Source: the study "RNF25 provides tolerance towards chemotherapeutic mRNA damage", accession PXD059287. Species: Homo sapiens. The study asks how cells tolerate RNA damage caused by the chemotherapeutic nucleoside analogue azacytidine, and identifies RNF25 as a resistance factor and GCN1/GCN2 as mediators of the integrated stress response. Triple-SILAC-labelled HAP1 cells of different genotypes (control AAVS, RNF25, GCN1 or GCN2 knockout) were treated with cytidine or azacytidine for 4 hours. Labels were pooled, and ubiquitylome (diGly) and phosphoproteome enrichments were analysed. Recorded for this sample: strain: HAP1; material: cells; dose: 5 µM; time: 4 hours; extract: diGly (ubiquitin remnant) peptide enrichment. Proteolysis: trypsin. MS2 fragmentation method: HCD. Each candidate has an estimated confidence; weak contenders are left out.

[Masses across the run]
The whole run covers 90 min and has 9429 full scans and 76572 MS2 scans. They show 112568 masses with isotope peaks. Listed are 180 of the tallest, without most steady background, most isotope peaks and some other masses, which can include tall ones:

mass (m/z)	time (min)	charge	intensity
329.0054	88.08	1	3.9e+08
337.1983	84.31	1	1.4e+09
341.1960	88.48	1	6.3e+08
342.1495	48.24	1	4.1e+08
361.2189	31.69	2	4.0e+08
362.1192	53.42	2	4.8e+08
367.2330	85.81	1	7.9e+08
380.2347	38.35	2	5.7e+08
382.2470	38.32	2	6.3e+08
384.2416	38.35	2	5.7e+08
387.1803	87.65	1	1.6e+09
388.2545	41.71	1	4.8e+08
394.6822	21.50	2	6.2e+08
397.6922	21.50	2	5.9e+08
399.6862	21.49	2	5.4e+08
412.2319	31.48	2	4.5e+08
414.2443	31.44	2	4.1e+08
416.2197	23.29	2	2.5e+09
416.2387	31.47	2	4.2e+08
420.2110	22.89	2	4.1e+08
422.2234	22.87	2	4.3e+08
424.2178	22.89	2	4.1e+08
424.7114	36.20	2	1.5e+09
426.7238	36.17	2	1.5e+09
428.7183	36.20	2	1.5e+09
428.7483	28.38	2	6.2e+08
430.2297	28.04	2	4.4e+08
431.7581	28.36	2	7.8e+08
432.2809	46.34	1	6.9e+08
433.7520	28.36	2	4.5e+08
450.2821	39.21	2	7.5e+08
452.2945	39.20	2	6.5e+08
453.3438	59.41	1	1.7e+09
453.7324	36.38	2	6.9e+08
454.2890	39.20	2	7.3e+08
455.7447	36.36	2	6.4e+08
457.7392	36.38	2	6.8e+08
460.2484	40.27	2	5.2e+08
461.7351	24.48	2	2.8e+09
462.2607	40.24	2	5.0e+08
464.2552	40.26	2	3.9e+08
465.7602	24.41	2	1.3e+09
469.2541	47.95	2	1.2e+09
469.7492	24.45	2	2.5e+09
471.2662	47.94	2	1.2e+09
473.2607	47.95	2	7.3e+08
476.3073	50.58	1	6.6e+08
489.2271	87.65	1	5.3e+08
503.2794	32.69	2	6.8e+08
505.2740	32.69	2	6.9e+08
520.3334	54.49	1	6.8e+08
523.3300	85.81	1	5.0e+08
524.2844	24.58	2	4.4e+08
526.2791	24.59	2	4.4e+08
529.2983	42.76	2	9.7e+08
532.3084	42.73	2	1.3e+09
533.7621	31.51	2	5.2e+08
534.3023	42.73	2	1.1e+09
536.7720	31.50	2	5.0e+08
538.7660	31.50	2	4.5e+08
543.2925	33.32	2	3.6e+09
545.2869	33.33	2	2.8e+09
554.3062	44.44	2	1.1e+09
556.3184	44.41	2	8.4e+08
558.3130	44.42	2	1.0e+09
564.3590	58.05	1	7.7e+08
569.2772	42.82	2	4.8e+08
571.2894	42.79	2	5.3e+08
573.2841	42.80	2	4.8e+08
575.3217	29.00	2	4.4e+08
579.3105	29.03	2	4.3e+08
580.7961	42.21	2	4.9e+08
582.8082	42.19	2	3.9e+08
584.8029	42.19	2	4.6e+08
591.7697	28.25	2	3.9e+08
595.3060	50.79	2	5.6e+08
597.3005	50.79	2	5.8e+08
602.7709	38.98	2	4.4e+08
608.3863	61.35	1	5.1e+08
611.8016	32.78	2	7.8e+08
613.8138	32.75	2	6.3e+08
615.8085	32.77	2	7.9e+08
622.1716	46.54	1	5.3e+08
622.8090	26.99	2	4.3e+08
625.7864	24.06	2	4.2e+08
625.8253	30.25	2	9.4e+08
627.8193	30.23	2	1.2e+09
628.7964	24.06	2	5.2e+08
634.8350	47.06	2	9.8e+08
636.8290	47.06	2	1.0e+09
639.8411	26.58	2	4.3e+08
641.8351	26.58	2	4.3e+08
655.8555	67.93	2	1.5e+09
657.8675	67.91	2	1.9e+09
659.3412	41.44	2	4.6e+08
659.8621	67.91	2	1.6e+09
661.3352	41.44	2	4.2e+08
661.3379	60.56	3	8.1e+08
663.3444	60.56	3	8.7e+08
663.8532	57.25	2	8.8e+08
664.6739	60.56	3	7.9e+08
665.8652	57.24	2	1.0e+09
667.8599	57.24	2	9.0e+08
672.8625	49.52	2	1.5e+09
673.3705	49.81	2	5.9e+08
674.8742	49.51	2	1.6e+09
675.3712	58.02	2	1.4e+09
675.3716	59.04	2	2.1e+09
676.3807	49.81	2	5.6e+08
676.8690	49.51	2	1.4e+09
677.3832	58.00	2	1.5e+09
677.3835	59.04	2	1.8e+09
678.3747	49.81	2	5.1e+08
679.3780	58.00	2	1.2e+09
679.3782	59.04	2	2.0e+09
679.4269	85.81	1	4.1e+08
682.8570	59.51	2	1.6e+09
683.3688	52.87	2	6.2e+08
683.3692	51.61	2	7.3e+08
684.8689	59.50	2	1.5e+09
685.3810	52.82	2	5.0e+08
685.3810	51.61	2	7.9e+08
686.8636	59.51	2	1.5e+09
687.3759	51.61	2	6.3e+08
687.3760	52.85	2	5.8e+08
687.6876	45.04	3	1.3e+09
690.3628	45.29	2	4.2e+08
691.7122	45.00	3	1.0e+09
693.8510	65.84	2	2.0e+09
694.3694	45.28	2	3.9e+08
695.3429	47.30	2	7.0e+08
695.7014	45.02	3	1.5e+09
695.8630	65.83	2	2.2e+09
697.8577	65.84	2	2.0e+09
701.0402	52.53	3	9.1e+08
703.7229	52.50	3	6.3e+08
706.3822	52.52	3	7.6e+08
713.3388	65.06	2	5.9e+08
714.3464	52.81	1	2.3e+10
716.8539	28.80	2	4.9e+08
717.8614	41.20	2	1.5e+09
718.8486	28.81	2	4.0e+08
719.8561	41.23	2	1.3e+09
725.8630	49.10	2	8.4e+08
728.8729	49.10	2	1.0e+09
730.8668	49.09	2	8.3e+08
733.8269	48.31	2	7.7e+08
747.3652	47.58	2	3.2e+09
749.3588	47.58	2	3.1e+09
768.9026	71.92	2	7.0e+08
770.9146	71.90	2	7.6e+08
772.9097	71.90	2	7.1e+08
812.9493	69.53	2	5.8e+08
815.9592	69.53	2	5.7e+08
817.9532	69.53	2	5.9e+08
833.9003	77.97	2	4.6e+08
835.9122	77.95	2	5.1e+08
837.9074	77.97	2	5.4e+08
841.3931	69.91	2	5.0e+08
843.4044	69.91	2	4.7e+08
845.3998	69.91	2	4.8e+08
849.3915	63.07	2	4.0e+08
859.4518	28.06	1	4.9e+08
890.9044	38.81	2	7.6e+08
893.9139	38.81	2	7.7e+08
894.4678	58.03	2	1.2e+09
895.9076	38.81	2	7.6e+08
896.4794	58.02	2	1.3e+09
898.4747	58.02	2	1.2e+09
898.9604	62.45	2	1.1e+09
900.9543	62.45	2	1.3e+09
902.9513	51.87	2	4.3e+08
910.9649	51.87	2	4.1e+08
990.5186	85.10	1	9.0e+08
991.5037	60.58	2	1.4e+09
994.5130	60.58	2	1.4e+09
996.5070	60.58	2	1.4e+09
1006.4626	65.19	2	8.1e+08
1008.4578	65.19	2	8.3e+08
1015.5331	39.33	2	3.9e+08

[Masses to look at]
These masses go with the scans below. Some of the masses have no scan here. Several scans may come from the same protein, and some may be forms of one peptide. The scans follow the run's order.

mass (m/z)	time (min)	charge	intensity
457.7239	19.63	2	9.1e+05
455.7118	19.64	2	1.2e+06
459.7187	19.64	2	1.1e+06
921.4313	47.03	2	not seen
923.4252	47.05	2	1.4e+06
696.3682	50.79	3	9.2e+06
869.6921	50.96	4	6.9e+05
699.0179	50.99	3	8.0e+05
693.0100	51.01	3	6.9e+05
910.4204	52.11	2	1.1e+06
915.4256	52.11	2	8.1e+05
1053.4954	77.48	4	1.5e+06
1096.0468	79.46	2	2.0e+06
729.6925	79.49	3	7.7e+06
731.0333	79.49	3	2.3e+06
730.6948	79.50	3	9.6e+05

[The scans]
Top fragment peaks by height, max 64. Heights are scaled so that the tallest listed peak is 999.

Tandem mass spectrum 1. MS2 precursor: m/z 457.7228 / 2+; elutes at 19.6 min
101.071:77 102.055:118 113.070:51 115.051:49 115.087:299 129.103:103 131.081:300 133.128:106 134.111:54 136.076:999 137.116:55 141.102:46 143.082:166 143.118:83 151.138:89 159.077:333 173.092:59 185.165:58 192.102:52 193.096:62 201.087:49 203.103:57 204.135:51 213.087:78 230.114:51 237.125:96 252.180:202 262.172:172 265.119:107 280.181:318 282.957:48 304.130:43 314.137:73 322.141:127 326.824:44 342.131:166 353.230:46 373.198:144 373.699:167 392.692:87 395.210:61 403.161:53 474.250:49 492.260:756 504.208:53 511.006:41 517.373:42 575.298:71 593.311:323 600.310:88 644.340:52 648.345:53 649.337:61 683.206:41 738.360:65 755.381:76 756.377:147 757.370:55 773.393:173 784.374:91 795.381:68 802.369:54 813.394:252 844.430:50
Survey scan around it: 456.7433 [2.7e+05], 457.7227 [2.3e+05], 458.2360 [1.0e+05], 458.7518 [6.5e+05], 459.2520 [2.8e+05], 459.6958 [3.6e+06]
Peptide: TGYTPDEK[Label:2H(4)]
Conf.: 99%
From: NADH dehydrogenase [ubiquinone] 1 beta subcomplex subunit 6 (NDUFB6, O95139)
Fragment ions: [(136.076, "imm Y"), (492.260, "y4"), (159.077, "b2"), (593.311, "y5"), (280.181, "y2"), (131.081, "a2"), (813.394, "y7"), (262.172, "y2-H2O"), (342.131, "int(PDE)"), (756.377, "y6"), (322.141, "b3"), (102.055, "imm E"), (265.119, "int(YT)"), (133.128, "y1-H2O"), (237.125, "int(YT-CO)"), (151.138, "y1"), (213.087, "int(PD)"), (314.137, "int(TPD)"), (575.298, "y5-H2O"), (795.381, "y7-H2O"), (738.360, "y6-H2O"), (395.210, "y3"), (134.111, "y1-NH3"), (474.250, "y4-H2O"), (304.130, "b3-H2O")]

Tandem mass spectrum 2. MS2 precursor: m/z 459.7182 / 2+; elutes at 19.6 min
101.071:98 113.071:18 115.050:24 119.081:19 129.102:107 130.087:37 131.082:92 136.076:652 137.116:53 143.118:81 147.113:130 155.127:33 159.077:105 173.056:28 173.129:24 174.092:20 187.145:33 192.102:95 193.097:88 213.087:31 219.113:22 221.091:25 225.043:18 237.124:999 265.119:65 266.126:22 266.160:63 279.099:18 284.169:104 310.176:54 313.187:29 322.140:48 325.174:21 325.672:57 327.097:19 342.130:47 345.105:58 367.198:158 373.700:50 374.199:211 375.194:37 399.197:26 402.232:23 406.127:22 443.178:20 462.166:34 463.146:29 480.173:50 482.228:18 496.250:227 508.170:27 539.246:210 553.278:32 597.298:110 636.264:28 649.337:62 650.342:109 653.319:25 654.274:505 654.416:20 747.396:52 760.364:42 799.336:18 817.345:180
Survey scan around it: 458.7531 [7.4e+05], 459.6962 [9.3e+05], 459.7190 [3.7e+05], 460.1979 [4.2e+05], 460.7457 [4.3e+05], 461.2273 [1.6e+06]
Compared with scan 1, this peptide measures about 3.99 Da heavier. Shared peaks include scan 1's b2 and b3. Shifted by that mass: scan 1's y1 to 155.127, y2 to 284.169, y3 to 399.197, y4 to 496.250, y5 to 597.298.
Peptide: TGYTPDEK[Label:13C(6)15N(2)]
Conf.: 99%
From: NADH dehydrogenase [ubiquinone] 1 beta subcomplex subunit 6 (NDUFB6, O95139)
Fragment ions: [(136.076, "imm Y"), (496.250, "y4"), (597.298, "y5"), (159.077, "b2"), (284.169, "y2"), (131.082, "a2"), (266.160, "y2-H2O"), (137.116, "y1-H2O"), (322.140, "b3"), (342.130, "int(PDE)"), (760.364, "y6"), (155.127, "y1"), (399.197, "y3"), (443.178, "int(TPDE)")]

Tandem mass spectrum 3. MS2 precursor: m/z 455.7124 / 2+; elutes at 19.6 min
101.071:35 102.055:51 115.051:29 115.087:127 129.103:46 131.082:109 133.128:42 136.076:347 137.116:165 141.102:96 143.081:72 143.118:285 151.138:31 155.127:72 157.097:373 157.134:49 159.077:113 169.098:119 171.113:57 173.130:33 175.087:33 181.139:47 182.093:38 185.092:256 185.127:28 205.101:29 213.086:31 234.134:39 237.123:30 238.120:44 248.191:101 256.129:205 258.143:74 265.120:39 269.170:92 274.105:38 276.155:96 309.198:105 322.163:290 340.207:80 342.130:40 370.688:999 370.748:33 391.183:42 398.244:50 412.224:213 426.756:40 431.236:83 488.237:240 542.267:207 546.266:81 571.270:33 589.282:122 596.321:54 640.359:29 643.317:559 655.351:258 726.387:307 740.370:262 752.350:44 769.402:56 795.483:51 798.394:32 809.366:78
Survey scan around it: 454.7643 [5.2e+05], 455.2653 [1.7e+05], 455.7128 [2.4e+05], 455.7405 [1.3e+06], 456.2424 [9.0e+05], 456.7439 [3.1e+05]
Against scan 1, the neutral mass is about 4.02 Da lighter. Shared peaks include scan 1's b2. Moved by the same mass: that scan's y2 to 276.155, y3 to 391.183, y4 to 488.237, y5 to 589.282, y6 to 752.350.
Peptide: TGYTPDEK
Conf.: 99%
From: NADH dehydrogenase [ubiquinone] 1 beta subcomplex subunit 6 (NDUFB6, O95139)
Fragment ions: [(136.076, "imm Y"), (488.237, "y4"), (589.282, "y5"), (159.077, "b2"), (131.082, "a2"), (276.155, "y2"), (809.366, "y7"), (258.143, "y2-H2O"), (102.055, "imm E"), (129.103, "y1-H2O"), (752.350, "y6"), (391.183, "y3"), (571.270, "y5-H2O")]

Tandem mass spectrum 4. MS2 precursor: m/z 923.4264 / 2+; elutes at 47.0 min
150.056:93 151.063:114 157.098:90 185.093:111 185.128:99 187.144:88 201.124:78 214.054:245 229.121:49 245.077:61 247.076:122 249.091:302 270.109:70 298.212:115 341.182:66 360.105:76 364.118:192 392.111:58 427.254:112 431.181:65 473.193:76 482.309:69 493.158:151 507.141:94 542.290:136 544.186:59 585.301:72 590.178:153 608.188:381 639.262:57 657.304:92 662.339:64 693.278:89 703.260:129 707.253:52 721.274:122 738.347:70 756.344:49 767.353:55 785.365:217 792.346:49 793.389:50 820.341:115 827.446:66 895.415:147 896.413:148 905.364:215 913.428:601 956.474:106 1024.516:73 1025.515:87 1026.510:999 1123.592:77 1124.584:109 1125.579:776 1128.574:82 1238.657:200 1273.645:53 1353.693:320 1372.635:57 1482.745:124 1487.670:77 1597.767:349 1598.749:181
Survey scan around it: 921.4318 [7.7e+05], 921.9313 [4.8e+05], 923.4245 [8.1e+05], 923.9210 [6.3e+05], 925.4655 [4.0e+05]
Peptide: TM[Oxidation]DEDIVIQQDDEIR[Label:13C(6)15N(4)]
Conf.: 99%
From: DNA-directed RNA polymerase II subunit RPB7 (POLR2G, P62487)
Fragment ions: [(1026.510, "y8"), (1125.579, "y9"), (913.428, "y7"), (608.188, "b5"), (1597.767, "y13"), (1353.693, "y11"), (249.091, "b2"), (785.365, "y6"), (1238.657, "y10"), (364.118, "b3"), (590.178, "b5-H2O"), (493.158, "b4"), (896.413, "y7-H2O isotope"), (895.415, "y7-H2O"), (703.260, "b6-H2O"), (1482.745, "y12"), (721.274, "b6"), (298.212, "y2"), (820.341, "b7"), (427.254, "y3"), (185.093, "b2-CH4SO"), (185.128, "y1"), (507.141, "int(M[Oxidation]DED)"), (657.304, "y5"), (693.278, "a6"), (360.105, "int(DED)"), (473.193, "int(DEDI)"), (245.077, "int(DE)"), (544.186, "b5-CH4SO"), (392.111, "int(M[Oxidation]DE)"), (767.353, "y6-H2O"), (792.346, "a7"), (756.344, "b7-CH4SO")]

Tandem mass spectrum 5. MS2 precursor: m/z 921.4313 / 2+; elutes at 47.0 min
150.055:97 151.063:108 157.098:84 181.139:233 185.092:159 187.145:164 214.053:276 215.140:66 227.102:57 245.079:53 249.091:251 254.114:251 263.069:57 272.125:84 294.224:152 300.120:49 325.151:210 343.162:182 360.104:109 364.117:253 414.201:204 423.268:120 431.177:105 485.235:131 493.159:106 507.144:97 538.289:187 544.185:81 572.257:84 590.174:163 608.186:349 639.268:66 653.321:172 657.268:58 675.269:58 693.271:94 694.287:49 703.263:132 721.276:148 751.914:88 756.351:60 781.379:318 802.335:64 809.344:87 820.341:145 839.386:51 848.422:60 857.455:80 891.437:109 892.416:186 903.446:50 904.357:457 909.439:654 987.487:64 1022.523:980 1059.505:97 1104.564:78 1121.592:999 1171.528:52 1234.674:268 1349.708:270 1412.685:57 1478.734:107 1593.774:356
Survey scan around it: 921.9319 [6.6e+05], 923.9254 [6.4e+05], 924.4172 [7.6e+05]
Against scan 4, this peptide measures about 3.99 Da lighter. The peaks in common include scan 4's b2, b3, b4, b5, b6 and b7. Moved by the same mass: that scan's y1 to 181.139, y2 to 294.224, y3 to 423.268, y5 to 653.321, y6 to 781.379.
Peptide: TM[Oxidation]DEDIVIQQDDEIR[Label:13C(6)]
Conf.: 99%
From: DNA-directed RNA polymerase II subunit RPB7 (POLR2G, P62487)
Fragment ions: [(1121.592, "y9"), (1022.523, "y8"), (909.439, "y7"), (1593.774, "y13"), (608.186, "b5"), (781.379, "y6"), (1349.708, "y11"), (1234.674, "y10"), (364.117, "b3"), (249.091, "b2"), (181.139, "y1"), (538.289, "y4"), (892.416, "y7-NH3"), (653.321, "y5"), (590.174, "b5-H2O"), (185.092, "b2-CH4SO"), (294.224, "y2"), (721.276, "b6"), (820.341, "b7"), (703.263, "b6-H2O"), (485.235, "int(IQQD)"), (423.268, "y3"), (360.104, "int(DED)"), (1478.734, "y12"), (493.159, "b4"), (507.144, "int(M[Oxidation]DED)"), (1104.564, "y9-NH3"), (802.335, "b7-H2O"), (263.069, "int(M[Oxidation]D)"), (245.079, "int(DE)"), (1171.528, "b10-H2O"), (300.120, "b3-CH4SO")]

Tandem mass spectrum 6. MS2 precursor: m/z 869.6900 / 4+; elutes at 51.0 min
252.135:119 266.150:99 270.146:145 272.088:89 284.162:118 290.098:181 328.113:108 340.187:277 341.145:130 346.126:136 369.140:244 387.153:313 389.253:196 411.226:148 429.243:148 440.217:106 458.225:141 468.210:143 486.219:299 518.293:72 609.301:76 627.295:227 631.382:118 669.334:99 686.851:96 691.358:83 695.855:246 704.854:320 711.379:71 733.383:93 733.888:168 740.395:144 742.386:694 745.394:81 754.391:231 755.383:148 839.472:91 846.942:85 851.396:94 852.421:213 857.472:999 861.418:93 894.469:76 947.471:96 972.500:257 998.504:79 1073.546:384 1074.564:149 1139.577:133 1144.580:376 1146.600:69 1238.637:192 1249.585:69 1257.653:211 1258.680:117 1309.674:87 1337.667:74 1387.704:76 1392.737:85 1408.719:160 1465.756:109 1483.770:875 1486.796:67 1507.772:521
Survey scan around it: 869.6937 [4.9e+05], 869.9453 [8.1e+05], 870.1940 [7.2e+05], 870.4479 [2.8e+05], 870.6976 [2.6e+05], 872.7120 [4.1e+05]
Peptide: SDSPVPTAPTSGGPKPSTASAVPELATDPELEK[GG]K
Conf.: 90%
From: N(6)-adenosine-methyltransferase catalytic subunit METTL3 (METTL3, Q86U44)
Fragment ions: [(857.472, "y6"), (1483.770, "y12"), (742.386, "y12^2+"), (1073.546, "y8"), (1144.580, "y9"), (387.153, "b4"), (486.219, "b5"), (340.187, "int(PEL)"), (972.500, "y7"), (369.140, "b4-H2O"), (627.295, "int(PELATD)"), (852.421, "b9"), (1257.653, "y10"), (389.253, "y2"), (290.098, "b3"), (429.243, "y6^2+"), (411.226, "int(PELA)"), (270.146, "int(PTA)"), (468.210, "b5-H2O"), (458.225, "a5"), (252.135, "int(PTA-H2O)"), (631.382, "y4"), (284.162, "int(SPV)"), (1465.756, "y12-H2O"), (266.150, "int(SPV-H2O)"), (947.471, "b21^2+"), (733.383, "y12-H2O^2+"), (839.472, "y6-H2O"), (272.088, "b3-H2O"), (1387.704, "y27-H2O^2+"), (518.293, "y3")]

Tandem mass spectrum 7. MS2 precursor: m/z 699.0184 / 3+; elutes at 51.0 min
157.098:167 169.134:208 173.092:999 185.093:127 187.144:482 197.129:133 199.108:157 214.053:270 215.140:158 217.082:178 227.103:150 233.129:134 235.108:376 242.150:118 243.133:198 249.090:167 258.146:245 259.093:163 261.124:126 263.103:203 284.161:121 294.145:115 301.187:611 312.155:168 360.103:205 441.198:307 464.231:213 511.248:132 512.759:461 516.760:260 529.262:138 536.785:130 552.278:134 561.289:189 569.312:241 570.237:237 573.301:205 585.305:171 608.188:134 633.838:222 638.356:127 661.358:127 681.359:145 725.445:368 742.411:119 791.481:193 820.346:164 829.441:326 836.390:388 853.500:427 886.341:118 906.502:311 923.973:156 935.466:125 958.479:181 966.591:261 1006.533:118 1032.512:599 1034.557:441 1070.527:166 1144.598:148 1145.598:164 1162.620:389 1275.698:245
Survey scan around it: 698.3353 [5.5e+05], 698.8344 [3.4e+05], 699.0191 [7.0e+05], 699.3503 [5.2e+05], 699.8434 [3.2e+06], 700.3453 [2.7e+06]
Against scan 4, this peptide measures about 249.20 Da heavier. Shared peaks include that scan's b2, b5 and b7. Shifted by that mass: scan 4's y5 to 906.502 (y7 here), y6 to 1034.557 (y8 here), y7 to 1162.620 (y9 here), y8 to 1275.698 (y10 here).
Peptide: TM[Oxidation]DEDIVIQQDDEIR[Label:13C(6)15N(4)]LK[Label:13C(6)15N(2)]
Conf.: 90%
From: DNA-directed RNA polymerase II subunit RPB7 (POLR2G, P62487)
Fragment ions: [(1034.557, "y8"), (1162.620, "y9"), (906.502, "y7"), (1275.698, "y10"), (573.301, "y9-NH3^2+"), (791.481, "y6"), (249.090, "b2"), (820.346, "b7"), (1145.598, "y9-NH3"), (923.973, "y15^2+"), (1144.598, "y9-H2O"), (608.188, "b5"), (185.093, "b2-CH4SO"), (638.356, "y10^2+")]

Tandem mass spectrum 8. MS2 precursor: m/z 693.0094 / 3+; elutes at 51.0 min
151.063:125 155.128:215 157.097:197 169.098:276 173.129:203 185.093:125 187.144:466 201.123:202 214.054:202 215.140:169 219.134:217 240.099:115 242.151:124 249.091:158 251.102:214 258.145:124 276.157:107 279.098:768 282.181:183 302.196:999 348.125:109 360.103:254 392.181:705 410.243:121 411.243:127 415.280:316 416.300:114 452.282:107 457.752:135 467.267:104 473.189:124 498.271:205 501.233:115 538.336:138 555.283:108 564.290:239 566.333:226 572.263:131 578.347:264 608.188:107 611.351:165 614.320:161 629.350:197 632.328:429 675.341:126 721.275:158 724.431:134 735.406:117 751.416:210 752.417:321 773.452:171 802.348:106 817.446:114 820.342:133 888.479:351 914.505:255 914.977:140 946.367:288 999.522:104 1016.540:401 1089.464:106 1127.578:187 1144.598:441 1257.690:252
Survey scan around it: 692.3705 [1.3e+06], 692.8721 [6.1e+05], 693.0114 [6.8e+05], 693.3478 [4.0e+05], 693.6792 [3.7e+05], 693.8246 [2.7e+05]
Relative to scan 7, the neutral mass is about 18.03 Da lighter. Shared peaks include scan 7's b2, b5 and b7. Shifted by that mass: that scan's y6 to 773.452, y7 to 888.479, y8 to 1016.540, y9 to 1144.598, y10 to 1257.690.
Peptide: TM[Oxidation]DEDIVIQQDDEIRLK
Conf.: 99%
From: DNA-directed RNA polymerase II subunit RPB7 (POLR2G, P62487)
Fragment ions: [(1144.598, "y9"), (1016.540, "y8"), (888.479, "y7"), (360.103, "int(DED)"), (1257.690, "y10"), (564.290, "y9-NH3^2+"), (629.350, "y10^2+"), (1127.578, "y9-NH3"), (773.452, "y6"), (249.091, "b2"), (721.275, "b6"), (914.977, "y15^2+"), (820.342, "b7"), (185.093, "b2-CH4SO"), (473.189, "int(DEDI)"), (416.300, "y3"), (608.188, "b5"), (999.522, "y8-NH3")]

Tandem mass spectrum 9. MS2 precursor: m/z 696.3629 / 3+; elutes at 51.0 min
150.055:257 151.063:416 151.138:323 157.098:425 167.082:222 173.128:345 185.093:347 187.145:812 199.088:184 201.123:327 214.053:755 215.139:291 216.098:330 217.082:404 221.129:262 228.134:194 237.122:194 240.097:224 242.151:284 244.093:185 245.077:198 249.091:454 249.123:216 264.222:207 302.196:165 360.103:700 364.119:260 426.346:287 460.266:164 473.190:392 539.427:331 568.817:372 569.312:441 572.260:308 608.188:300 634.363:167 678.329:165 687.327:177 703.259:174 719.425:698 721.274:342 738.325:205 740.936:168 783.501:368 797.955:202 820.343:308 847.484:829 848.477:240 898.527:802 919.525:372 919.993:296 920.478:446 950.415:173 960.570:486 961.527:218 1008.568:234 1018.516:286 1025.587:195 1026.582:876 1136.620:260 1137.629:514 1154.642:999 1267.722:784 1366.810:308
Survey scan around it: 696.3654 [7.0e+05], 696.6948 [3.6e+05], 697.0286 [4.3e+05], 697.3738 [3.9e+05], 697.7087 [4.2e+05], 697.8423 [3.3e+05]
Compared with scan 8, the neutral mass is about 10.06 Da heavier. Recurring here: that scan's b2, b5, b6 and b7. Shifted by that mass, divided by the ion's charge: scan 8's y6 to 783.501, y7 to 898.527, y8 to 1026.582, y9 to 1154.642, y15^2+ to 919.993.
Peptide: TM[Oxidation]DEDIVIQQDDEIR[Label:13C(6)]LK[Label:2H(4)]
Conf.: 99%
From: DNA-directed RNA polymerase II subunit RPB7 (POLR2G, P62487)
Fragment ions: [(1154.642, "y9"), (1026.582, "y8"), (898.527, "y7"), (1267.722, "y10"), (360.103, "int(DED)"), (1137.629, "y9-NH3"), (249.091, "b2"), (569.312, "y9-NH3^2+"), (217.082, "int(DE-CO)"), (473.190, "int(DEDI)"), (568.817, "y9-H2O^2+"), (783.501, "y6"), (185.093, "b2-CH4SO"), (721.274, "b6"), (539.427, "y4"), (216.098, "int(QD-CO)"), (151.138, "y1"), (820.343, "b7"), (1366.810, "y11"), (608.188, "b5"), (919.993, "y15^2+"), (426.346, "y3"), (242.151, "int(IQ)"), (364.119, "b3"), (1136.620, "y9-H2O"), (1008.568, "y8-H2O"), (264.222, "y2"), (797.955, "y13^2+"), (245.077, "int(DE)"), (244.093, "int(QD)"), (703.259, "b6-H2O"), (634.363, "y10^2+")]

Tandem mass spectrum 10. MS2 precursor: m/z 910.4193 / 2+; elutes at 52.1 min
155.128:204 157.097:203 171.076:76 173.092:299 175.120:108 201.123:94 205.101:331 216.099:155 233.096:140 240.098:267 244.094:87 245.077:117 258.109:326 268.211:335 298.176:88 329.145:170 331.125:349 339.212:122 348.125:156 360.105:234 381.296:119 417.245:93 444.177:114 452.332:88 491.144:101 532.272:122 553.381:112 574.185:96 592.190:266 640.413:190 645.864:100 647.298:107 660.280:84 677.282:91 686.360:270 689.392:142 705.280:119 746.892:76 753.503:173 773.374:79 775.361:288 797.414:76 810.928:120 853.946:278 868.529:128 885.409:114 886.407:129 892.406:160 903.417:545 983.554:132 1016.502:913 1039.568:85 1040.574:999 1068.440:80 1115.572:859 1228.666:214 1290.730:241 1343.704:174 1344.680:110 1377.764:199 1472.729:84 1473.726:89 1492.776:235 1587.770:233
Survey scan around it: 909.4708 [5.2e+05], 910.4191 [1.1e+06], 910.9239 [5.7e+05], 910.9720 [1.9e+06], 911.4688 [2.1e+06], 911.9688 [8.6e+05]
Peptide: TMDEDIVIQQDDEIR
Conf.: 99%
From: DNA-directed RNA polymerase II subunit RPB7 (POLR2G, P62487)
Fragment ions: [(1016.502, "y8"), (1115.572, "y9"), (903.417, "y7"), (205.101, "a2"), (775.361, "y6"), (592.190, "b5"), (360.105, "int(DED)"), (1587.770, "y13"), (1228.666, "y10"), (1343.704, "y11"), (348.125, "b3"), (233.096, "b2"), (886.407, "y7-NH3"), (532.272, "y4"), (705.280, "b6"), (885.409, "y7-H2O"), (175.120, "y1"), (647.298, "y5"), (491.144, "int(MDED)"), (574.185, "b5-H2O"), (417.245, "y3"), (677.282, "a6"), (1473.726, "y12 isotope"), (1472.729, "y12")]

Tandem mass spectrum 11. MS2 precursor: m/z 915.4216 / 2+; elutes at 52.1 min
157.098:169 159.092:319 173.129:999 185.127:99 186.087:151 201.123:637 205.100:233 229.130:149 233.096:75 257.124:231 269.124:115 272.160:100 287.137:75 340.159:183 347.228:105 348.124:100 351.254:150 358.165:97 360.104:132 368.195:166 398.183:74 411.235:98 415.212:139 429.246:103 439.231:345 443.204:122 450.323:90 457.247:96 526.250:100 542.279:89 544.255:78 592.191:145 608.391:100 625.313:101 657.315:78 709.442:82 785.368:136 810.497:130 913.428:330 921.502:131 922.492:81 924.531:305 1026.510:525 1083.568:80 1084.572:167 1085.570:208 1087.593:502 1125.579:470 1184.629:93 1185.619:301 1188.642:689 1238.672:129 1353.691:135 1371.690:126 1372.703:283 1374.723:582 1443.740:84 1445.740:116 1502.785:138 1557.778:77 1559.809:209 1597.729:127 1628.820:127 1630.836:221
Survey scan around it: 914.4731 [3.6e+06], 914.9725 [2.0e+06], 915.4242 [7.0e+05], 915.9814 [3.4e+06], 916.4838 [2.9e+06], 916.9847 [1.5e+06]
Relative to scan 10, this peptide measures about 10.00 Da heavier. Recurring here: that scan's b2, b3 and b5. Shifted by that mass: that scan's y1 to 185.127, y4 to 542.279, y5 to 657.315, y6 to 785.368, y7 to 913.428.
Peptide: TMDEDIVIQQDDEIR[Label:13C(6)15N(4)]
Conf.: 90%
From: DNA-directed RNA polymerase II subunit RPB7 (POLR2G, P62487)
Fragment ions: [(1026.510, "y8"), (1125.579, "y9"), (913.428, "y7"), (205.100, "a2"), (592.191, "b5"), (785.368, "y6"), (1353.691, "y11"), (360.104, "int(DED)"), (1238.672, "y10"), (348.124, "b3"), (185.127, "y1"), (542.279, "y4"), (657.315, "y5"), (233.096, "b2")]

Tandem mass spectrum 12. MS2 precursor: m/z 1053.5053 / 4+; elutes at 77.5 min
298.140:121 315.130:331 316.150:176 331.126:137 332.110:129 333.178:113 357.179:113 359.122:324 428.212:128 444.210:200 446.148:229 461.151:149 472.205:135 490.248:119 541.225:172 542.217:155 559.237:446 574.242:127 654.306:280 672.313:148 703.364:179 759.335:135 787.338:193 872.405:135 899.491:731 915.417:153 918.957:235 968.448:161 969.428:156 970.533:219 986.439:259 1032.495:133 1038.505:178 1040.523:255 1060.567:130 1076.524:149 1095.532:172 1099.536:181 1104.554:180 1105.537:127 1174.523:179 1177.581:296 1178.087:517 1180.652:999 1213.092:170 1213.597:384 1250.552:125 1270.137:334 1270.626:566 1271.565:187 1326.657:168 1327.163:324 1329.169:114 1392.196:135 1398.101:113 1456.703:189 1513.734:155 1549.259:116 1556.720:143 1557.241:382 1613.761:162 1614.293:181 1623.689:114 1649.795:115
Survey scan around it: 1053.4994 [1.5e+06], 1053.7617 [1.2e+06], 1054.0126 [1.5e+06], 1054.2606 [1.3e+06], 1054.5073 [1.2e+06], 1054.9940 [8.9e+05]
Peptide: LSDQDLDQALSDEELNAFQK[+114.0429]SC[+125.0477]FGHPLAPQALEDVK
Conf.: 90%
From: Mitochondrial Rho GTPase 2 (RHOT2, Q8IXI1)
Fragment ions: [(1180.652, "y11"), (899.491, "y8"), (1178.087, "y19^2+ isotope"), (559.237, "b5"), (1213.597, "y20^2+ isotope"), (1270.137, "y21^2+"), (315.130, "int(DQA)"), (359.122, "int(DQD)"), (1327.163, "y22^2+ isotope"), (1177.581, "y19^2+"), (654.306, "b6-H2O"), (986.439, "b9"), (918.957, "y16^2+"), (446.148, "int(SDQD)"), (970.533, "y9"), (444.210, "b4"), (787.338, "b7"), (1099.536, "b10"), (316.150, "b3"), (1095.532, "y18-NH3^2+"), (541.225, "b5-H2O"), (1213.092, "y20^2+"), (1326.657, "y22^2+"), (968.448, "b9-H2O"), (969.428, "b9-NH3"), (542.217, "b5-NH3"), (915.417, "b8"), (461.151, "int(SDEE)"), (672.313, "b6"), (1556.720, "y26^2+"), (331.126, "int(SDQ)"), (472.205, "int(DQDL)"), (332.110, "int(SDE)"), (428.212, "int(LDQA)"), (298.140, "b3-H2O"), (490.248, "y4"), (357.179, "int(QDL)")]

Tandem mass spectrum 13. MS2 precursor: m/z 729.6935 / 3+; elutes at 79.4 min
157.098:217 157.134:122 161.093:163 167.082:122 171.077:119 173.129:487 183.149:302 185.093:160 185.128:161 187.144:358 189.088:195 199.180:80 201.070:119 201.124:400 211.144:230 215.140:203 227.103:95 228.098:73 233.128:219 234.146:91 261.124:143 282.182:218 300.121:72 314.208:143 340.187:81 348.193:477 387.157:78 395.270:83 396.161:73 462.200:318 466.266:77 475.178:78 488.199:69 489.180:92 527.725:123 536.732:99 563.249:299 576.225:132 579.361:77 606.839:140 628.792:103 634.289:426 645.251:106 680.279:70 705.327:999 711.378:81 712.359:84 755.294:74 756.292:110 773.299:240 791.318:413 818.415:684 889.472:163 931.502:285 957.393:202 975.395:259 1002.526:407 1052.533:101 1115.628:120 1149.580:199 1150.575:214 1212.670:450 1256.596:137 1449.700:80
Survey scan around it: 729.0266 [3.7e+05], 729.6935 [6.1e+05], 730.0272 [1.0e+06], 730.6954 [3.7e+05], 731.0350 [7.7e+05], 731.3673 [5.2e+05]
Peptide: TSGSQDSQPSPLALLAATC[+125.0477]SK
Conf.: 90%
From: Transcription factor Sp4 (SP4, Q02446)
Fragment ions: [(705.327, "y6"), (818.415, "y7"), (1212.670, "y11"), (634.289, "y5"), (791.318, "b8"), (1002.526, "y9"), (462.200, "y3"), (183.149, "int(PL-CO)"), (563.249, "y4"), (931.502, "y8"), (975.395, "b10"), (773.299, "b8-H2O"), (211.144, "int(PL)"), (282.182, "int(PLA)"), (157.098, "int(PS-CO)"), (957.393, "b10-H2O"), (189.088, "b2"), (161.093, "a2"), (185.128, "int(LA)"), (185.093, "int(PS)"), (606.839, "y11^2+"), (1256.596, "b13"), (576.225, "b6"), (167.082, "int(PS-H2O)"), (157.134, "int(LA-CO)"), (1115.628, "y10"), (171.077, "b2-H2O"), (645.251, "b7-H2O"), (234.146, "y2"), (395.270, "int(PLAL)"), (466.266, "int(PSPLA)"), (228.098, "b3-H2O")]

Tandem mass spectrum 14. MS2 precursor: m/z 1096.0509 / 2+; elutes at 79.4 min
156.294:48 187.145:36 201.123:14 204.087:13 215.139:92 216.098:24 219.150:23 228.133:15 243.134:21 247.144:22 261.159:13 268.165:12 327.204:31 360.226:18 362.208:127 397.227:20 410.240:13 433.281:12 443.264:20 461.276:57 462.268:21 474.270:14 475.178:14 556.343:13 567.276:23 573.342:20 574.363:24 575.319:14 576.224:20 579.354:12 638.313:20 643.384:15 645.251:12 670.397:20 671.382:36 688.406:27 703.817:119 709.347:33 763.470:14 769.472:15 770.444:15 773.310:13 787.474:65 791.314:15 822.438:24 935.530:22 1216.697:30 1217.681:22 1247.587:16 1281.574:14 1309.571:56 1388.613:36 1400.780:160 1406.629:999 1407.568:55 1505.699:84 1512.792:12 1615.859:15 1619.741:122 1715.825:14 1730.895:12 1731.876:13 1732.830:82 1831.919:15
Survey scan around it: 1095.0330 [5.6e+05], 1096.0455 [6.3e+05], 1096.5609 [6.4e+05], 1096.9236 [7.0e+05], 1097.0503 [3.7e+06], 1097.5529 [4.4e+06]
Against scan 13, this peptide measures about 4.03 Da heavier. Shared peaks include scan 13's b6 and b8. Moved by the same mass: that scan's y4 to 567.276, y5 to 638.313, y6 to 709.347, y7 to 822.438, y8 to 935.530.
Peptide: TSGSQDSQPSPLALLAATC[+125.0477]SK[+4.0251]
Conf.: 90%
From: Transcription factor Sp4 (SP4, Q02446)
Fragment ions: [(1400.780, "y13"), (709.347, "y6"), (1216.697, "y11"), (822.438, "y7"), (567.276, "y4"), (935.530, "y8"), (576.224, "b6"), (638.313, "y5"), (791.314, "b8"), (1615.859, "y15"), (773.310, "b8-H2O"), (1730.895, "y16"), (645.251, "b7-H2O")]

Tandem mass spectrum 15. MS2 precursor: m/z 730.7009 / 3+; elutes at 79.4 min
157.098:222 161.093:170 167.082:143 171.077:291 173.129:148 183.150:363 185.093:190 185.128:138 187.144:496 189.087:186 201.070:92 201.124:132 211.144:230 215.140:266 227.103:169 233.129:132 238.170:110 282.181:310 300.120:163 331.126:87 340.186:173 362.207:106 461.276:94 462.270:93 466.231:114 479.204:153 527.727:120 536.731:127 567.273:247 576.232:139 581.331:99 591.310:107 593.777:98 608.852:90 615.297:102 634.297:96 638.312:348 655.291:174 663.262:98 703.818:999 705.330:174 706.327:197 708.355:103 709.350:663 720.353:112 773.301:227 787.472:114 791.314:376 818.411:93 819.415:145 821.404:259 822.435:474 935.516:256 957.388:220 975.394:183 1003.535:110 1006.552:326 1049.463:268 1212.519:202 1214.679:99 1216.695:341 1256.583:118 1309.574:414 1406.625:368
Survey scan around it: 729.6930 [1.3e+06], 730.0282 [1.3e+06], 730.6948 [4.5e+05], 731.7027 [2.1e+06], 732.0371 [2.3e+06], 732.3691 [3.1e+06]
Peptide: TSGSQDSQPSPLALLAATC[+125.0477]SK via the M+3 peak
Conf.: 85%
Other possibilities: something unlisted - 15%
From: Transcription factor Sp4 (SP4, Q02446)
Fragment ions: [(791.314, "b8"), (171.077, "b2-H2O"), (773.301, "b8-H2O"), (957.388, "b10-H2O"), (189.087, "b2"), (975.394, "b10"), (705.330, "y6"), (161.093, "a2"), (819.415, "y7 isotope"), (576.232, "b6"), (1256.583, "b13"), (663.262, "b7"), (634.297, "y5"), (818.411, "y7")]

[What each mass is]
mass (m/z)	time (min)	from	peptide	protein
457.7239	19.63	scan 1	TGYTPDEK[Label:2H(4)]	NDUFB6
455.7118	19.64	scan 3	TGYTPDEK	NDUFB6
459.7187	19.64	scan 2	TGYTPDEK[Label:13C(6)15N(2)]	NDUFB6
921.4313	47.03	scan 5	TM[Oxidation]DEDIVIQQDDEIR[Label:13C(6)]	POLR2G
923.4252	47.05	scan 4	TM[Oxidation]DEDIVIQQDDEIR[Label:13C(6)15N(4)]	POLR2G
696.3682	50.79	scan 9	TM[Oxidation]DEDIVIQQDDEIR[Label:13C(6)]LK[Label:2H(4)]	POLR2G
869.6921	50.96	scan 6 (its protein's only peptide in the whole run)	SDSPVPTAPTSGGPKPSTASAVPELATDPELEK[GG]K	METTL3 (rests on one peptide)
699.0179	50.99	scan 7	TM[Oxidation]DEDIVIQQDDEIR[Label:13C(6)15N(4)]LK[Label:13C(6)15N(2)]	POLR2G
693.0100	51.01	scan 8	TM[Oxidation]DEDIVIQQDDEIRLK	POLR2G
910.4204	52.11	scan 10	TMDEDIVIQQDDEIR	POLR2G
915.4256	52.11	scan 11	TMDEDIVIQQDDEIR[Label:13C(6)15N(4)]	POLR2G
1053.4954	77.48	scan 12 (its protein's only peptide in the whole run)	LSDQDLDQALSDEELNAFQK[+114.0429]SC[+125.0477]FGHPLAPQALEDVK	RHOT2 (rests on one peptide)
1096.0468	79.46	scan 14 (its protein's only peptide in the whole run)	TSGSQDSQPSPLALLAATC[+125.0477]SK[+4.0251]	SP4 (rests on one peptide)
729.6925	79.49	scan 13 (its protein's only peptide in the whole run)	TSGSQDSQPSPLALLAATC[+125.0477]SK	SP4 (rests on one peptide)
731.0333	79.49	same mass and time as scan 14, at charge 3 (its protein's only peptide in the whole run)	TSGSQDSQPSPLALLAATC[+125.0477]SK[+4.0251]	SP4 (rests on one peptide)
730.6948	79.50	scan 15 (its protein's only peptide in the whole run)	TSGSQDSQPSPLALLAATC[+125.0477]SK via the M+3 peak	SP4 (rests on one peptide)

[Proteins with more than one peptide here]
- Scans 4, 5, 7, 8, 9, 10 and 11: 2 peptides of DNA-directed RNA polymerase II subunit RPB7 (POLR2G, P62487). These scans cover residues 130-146 of its 172 residues.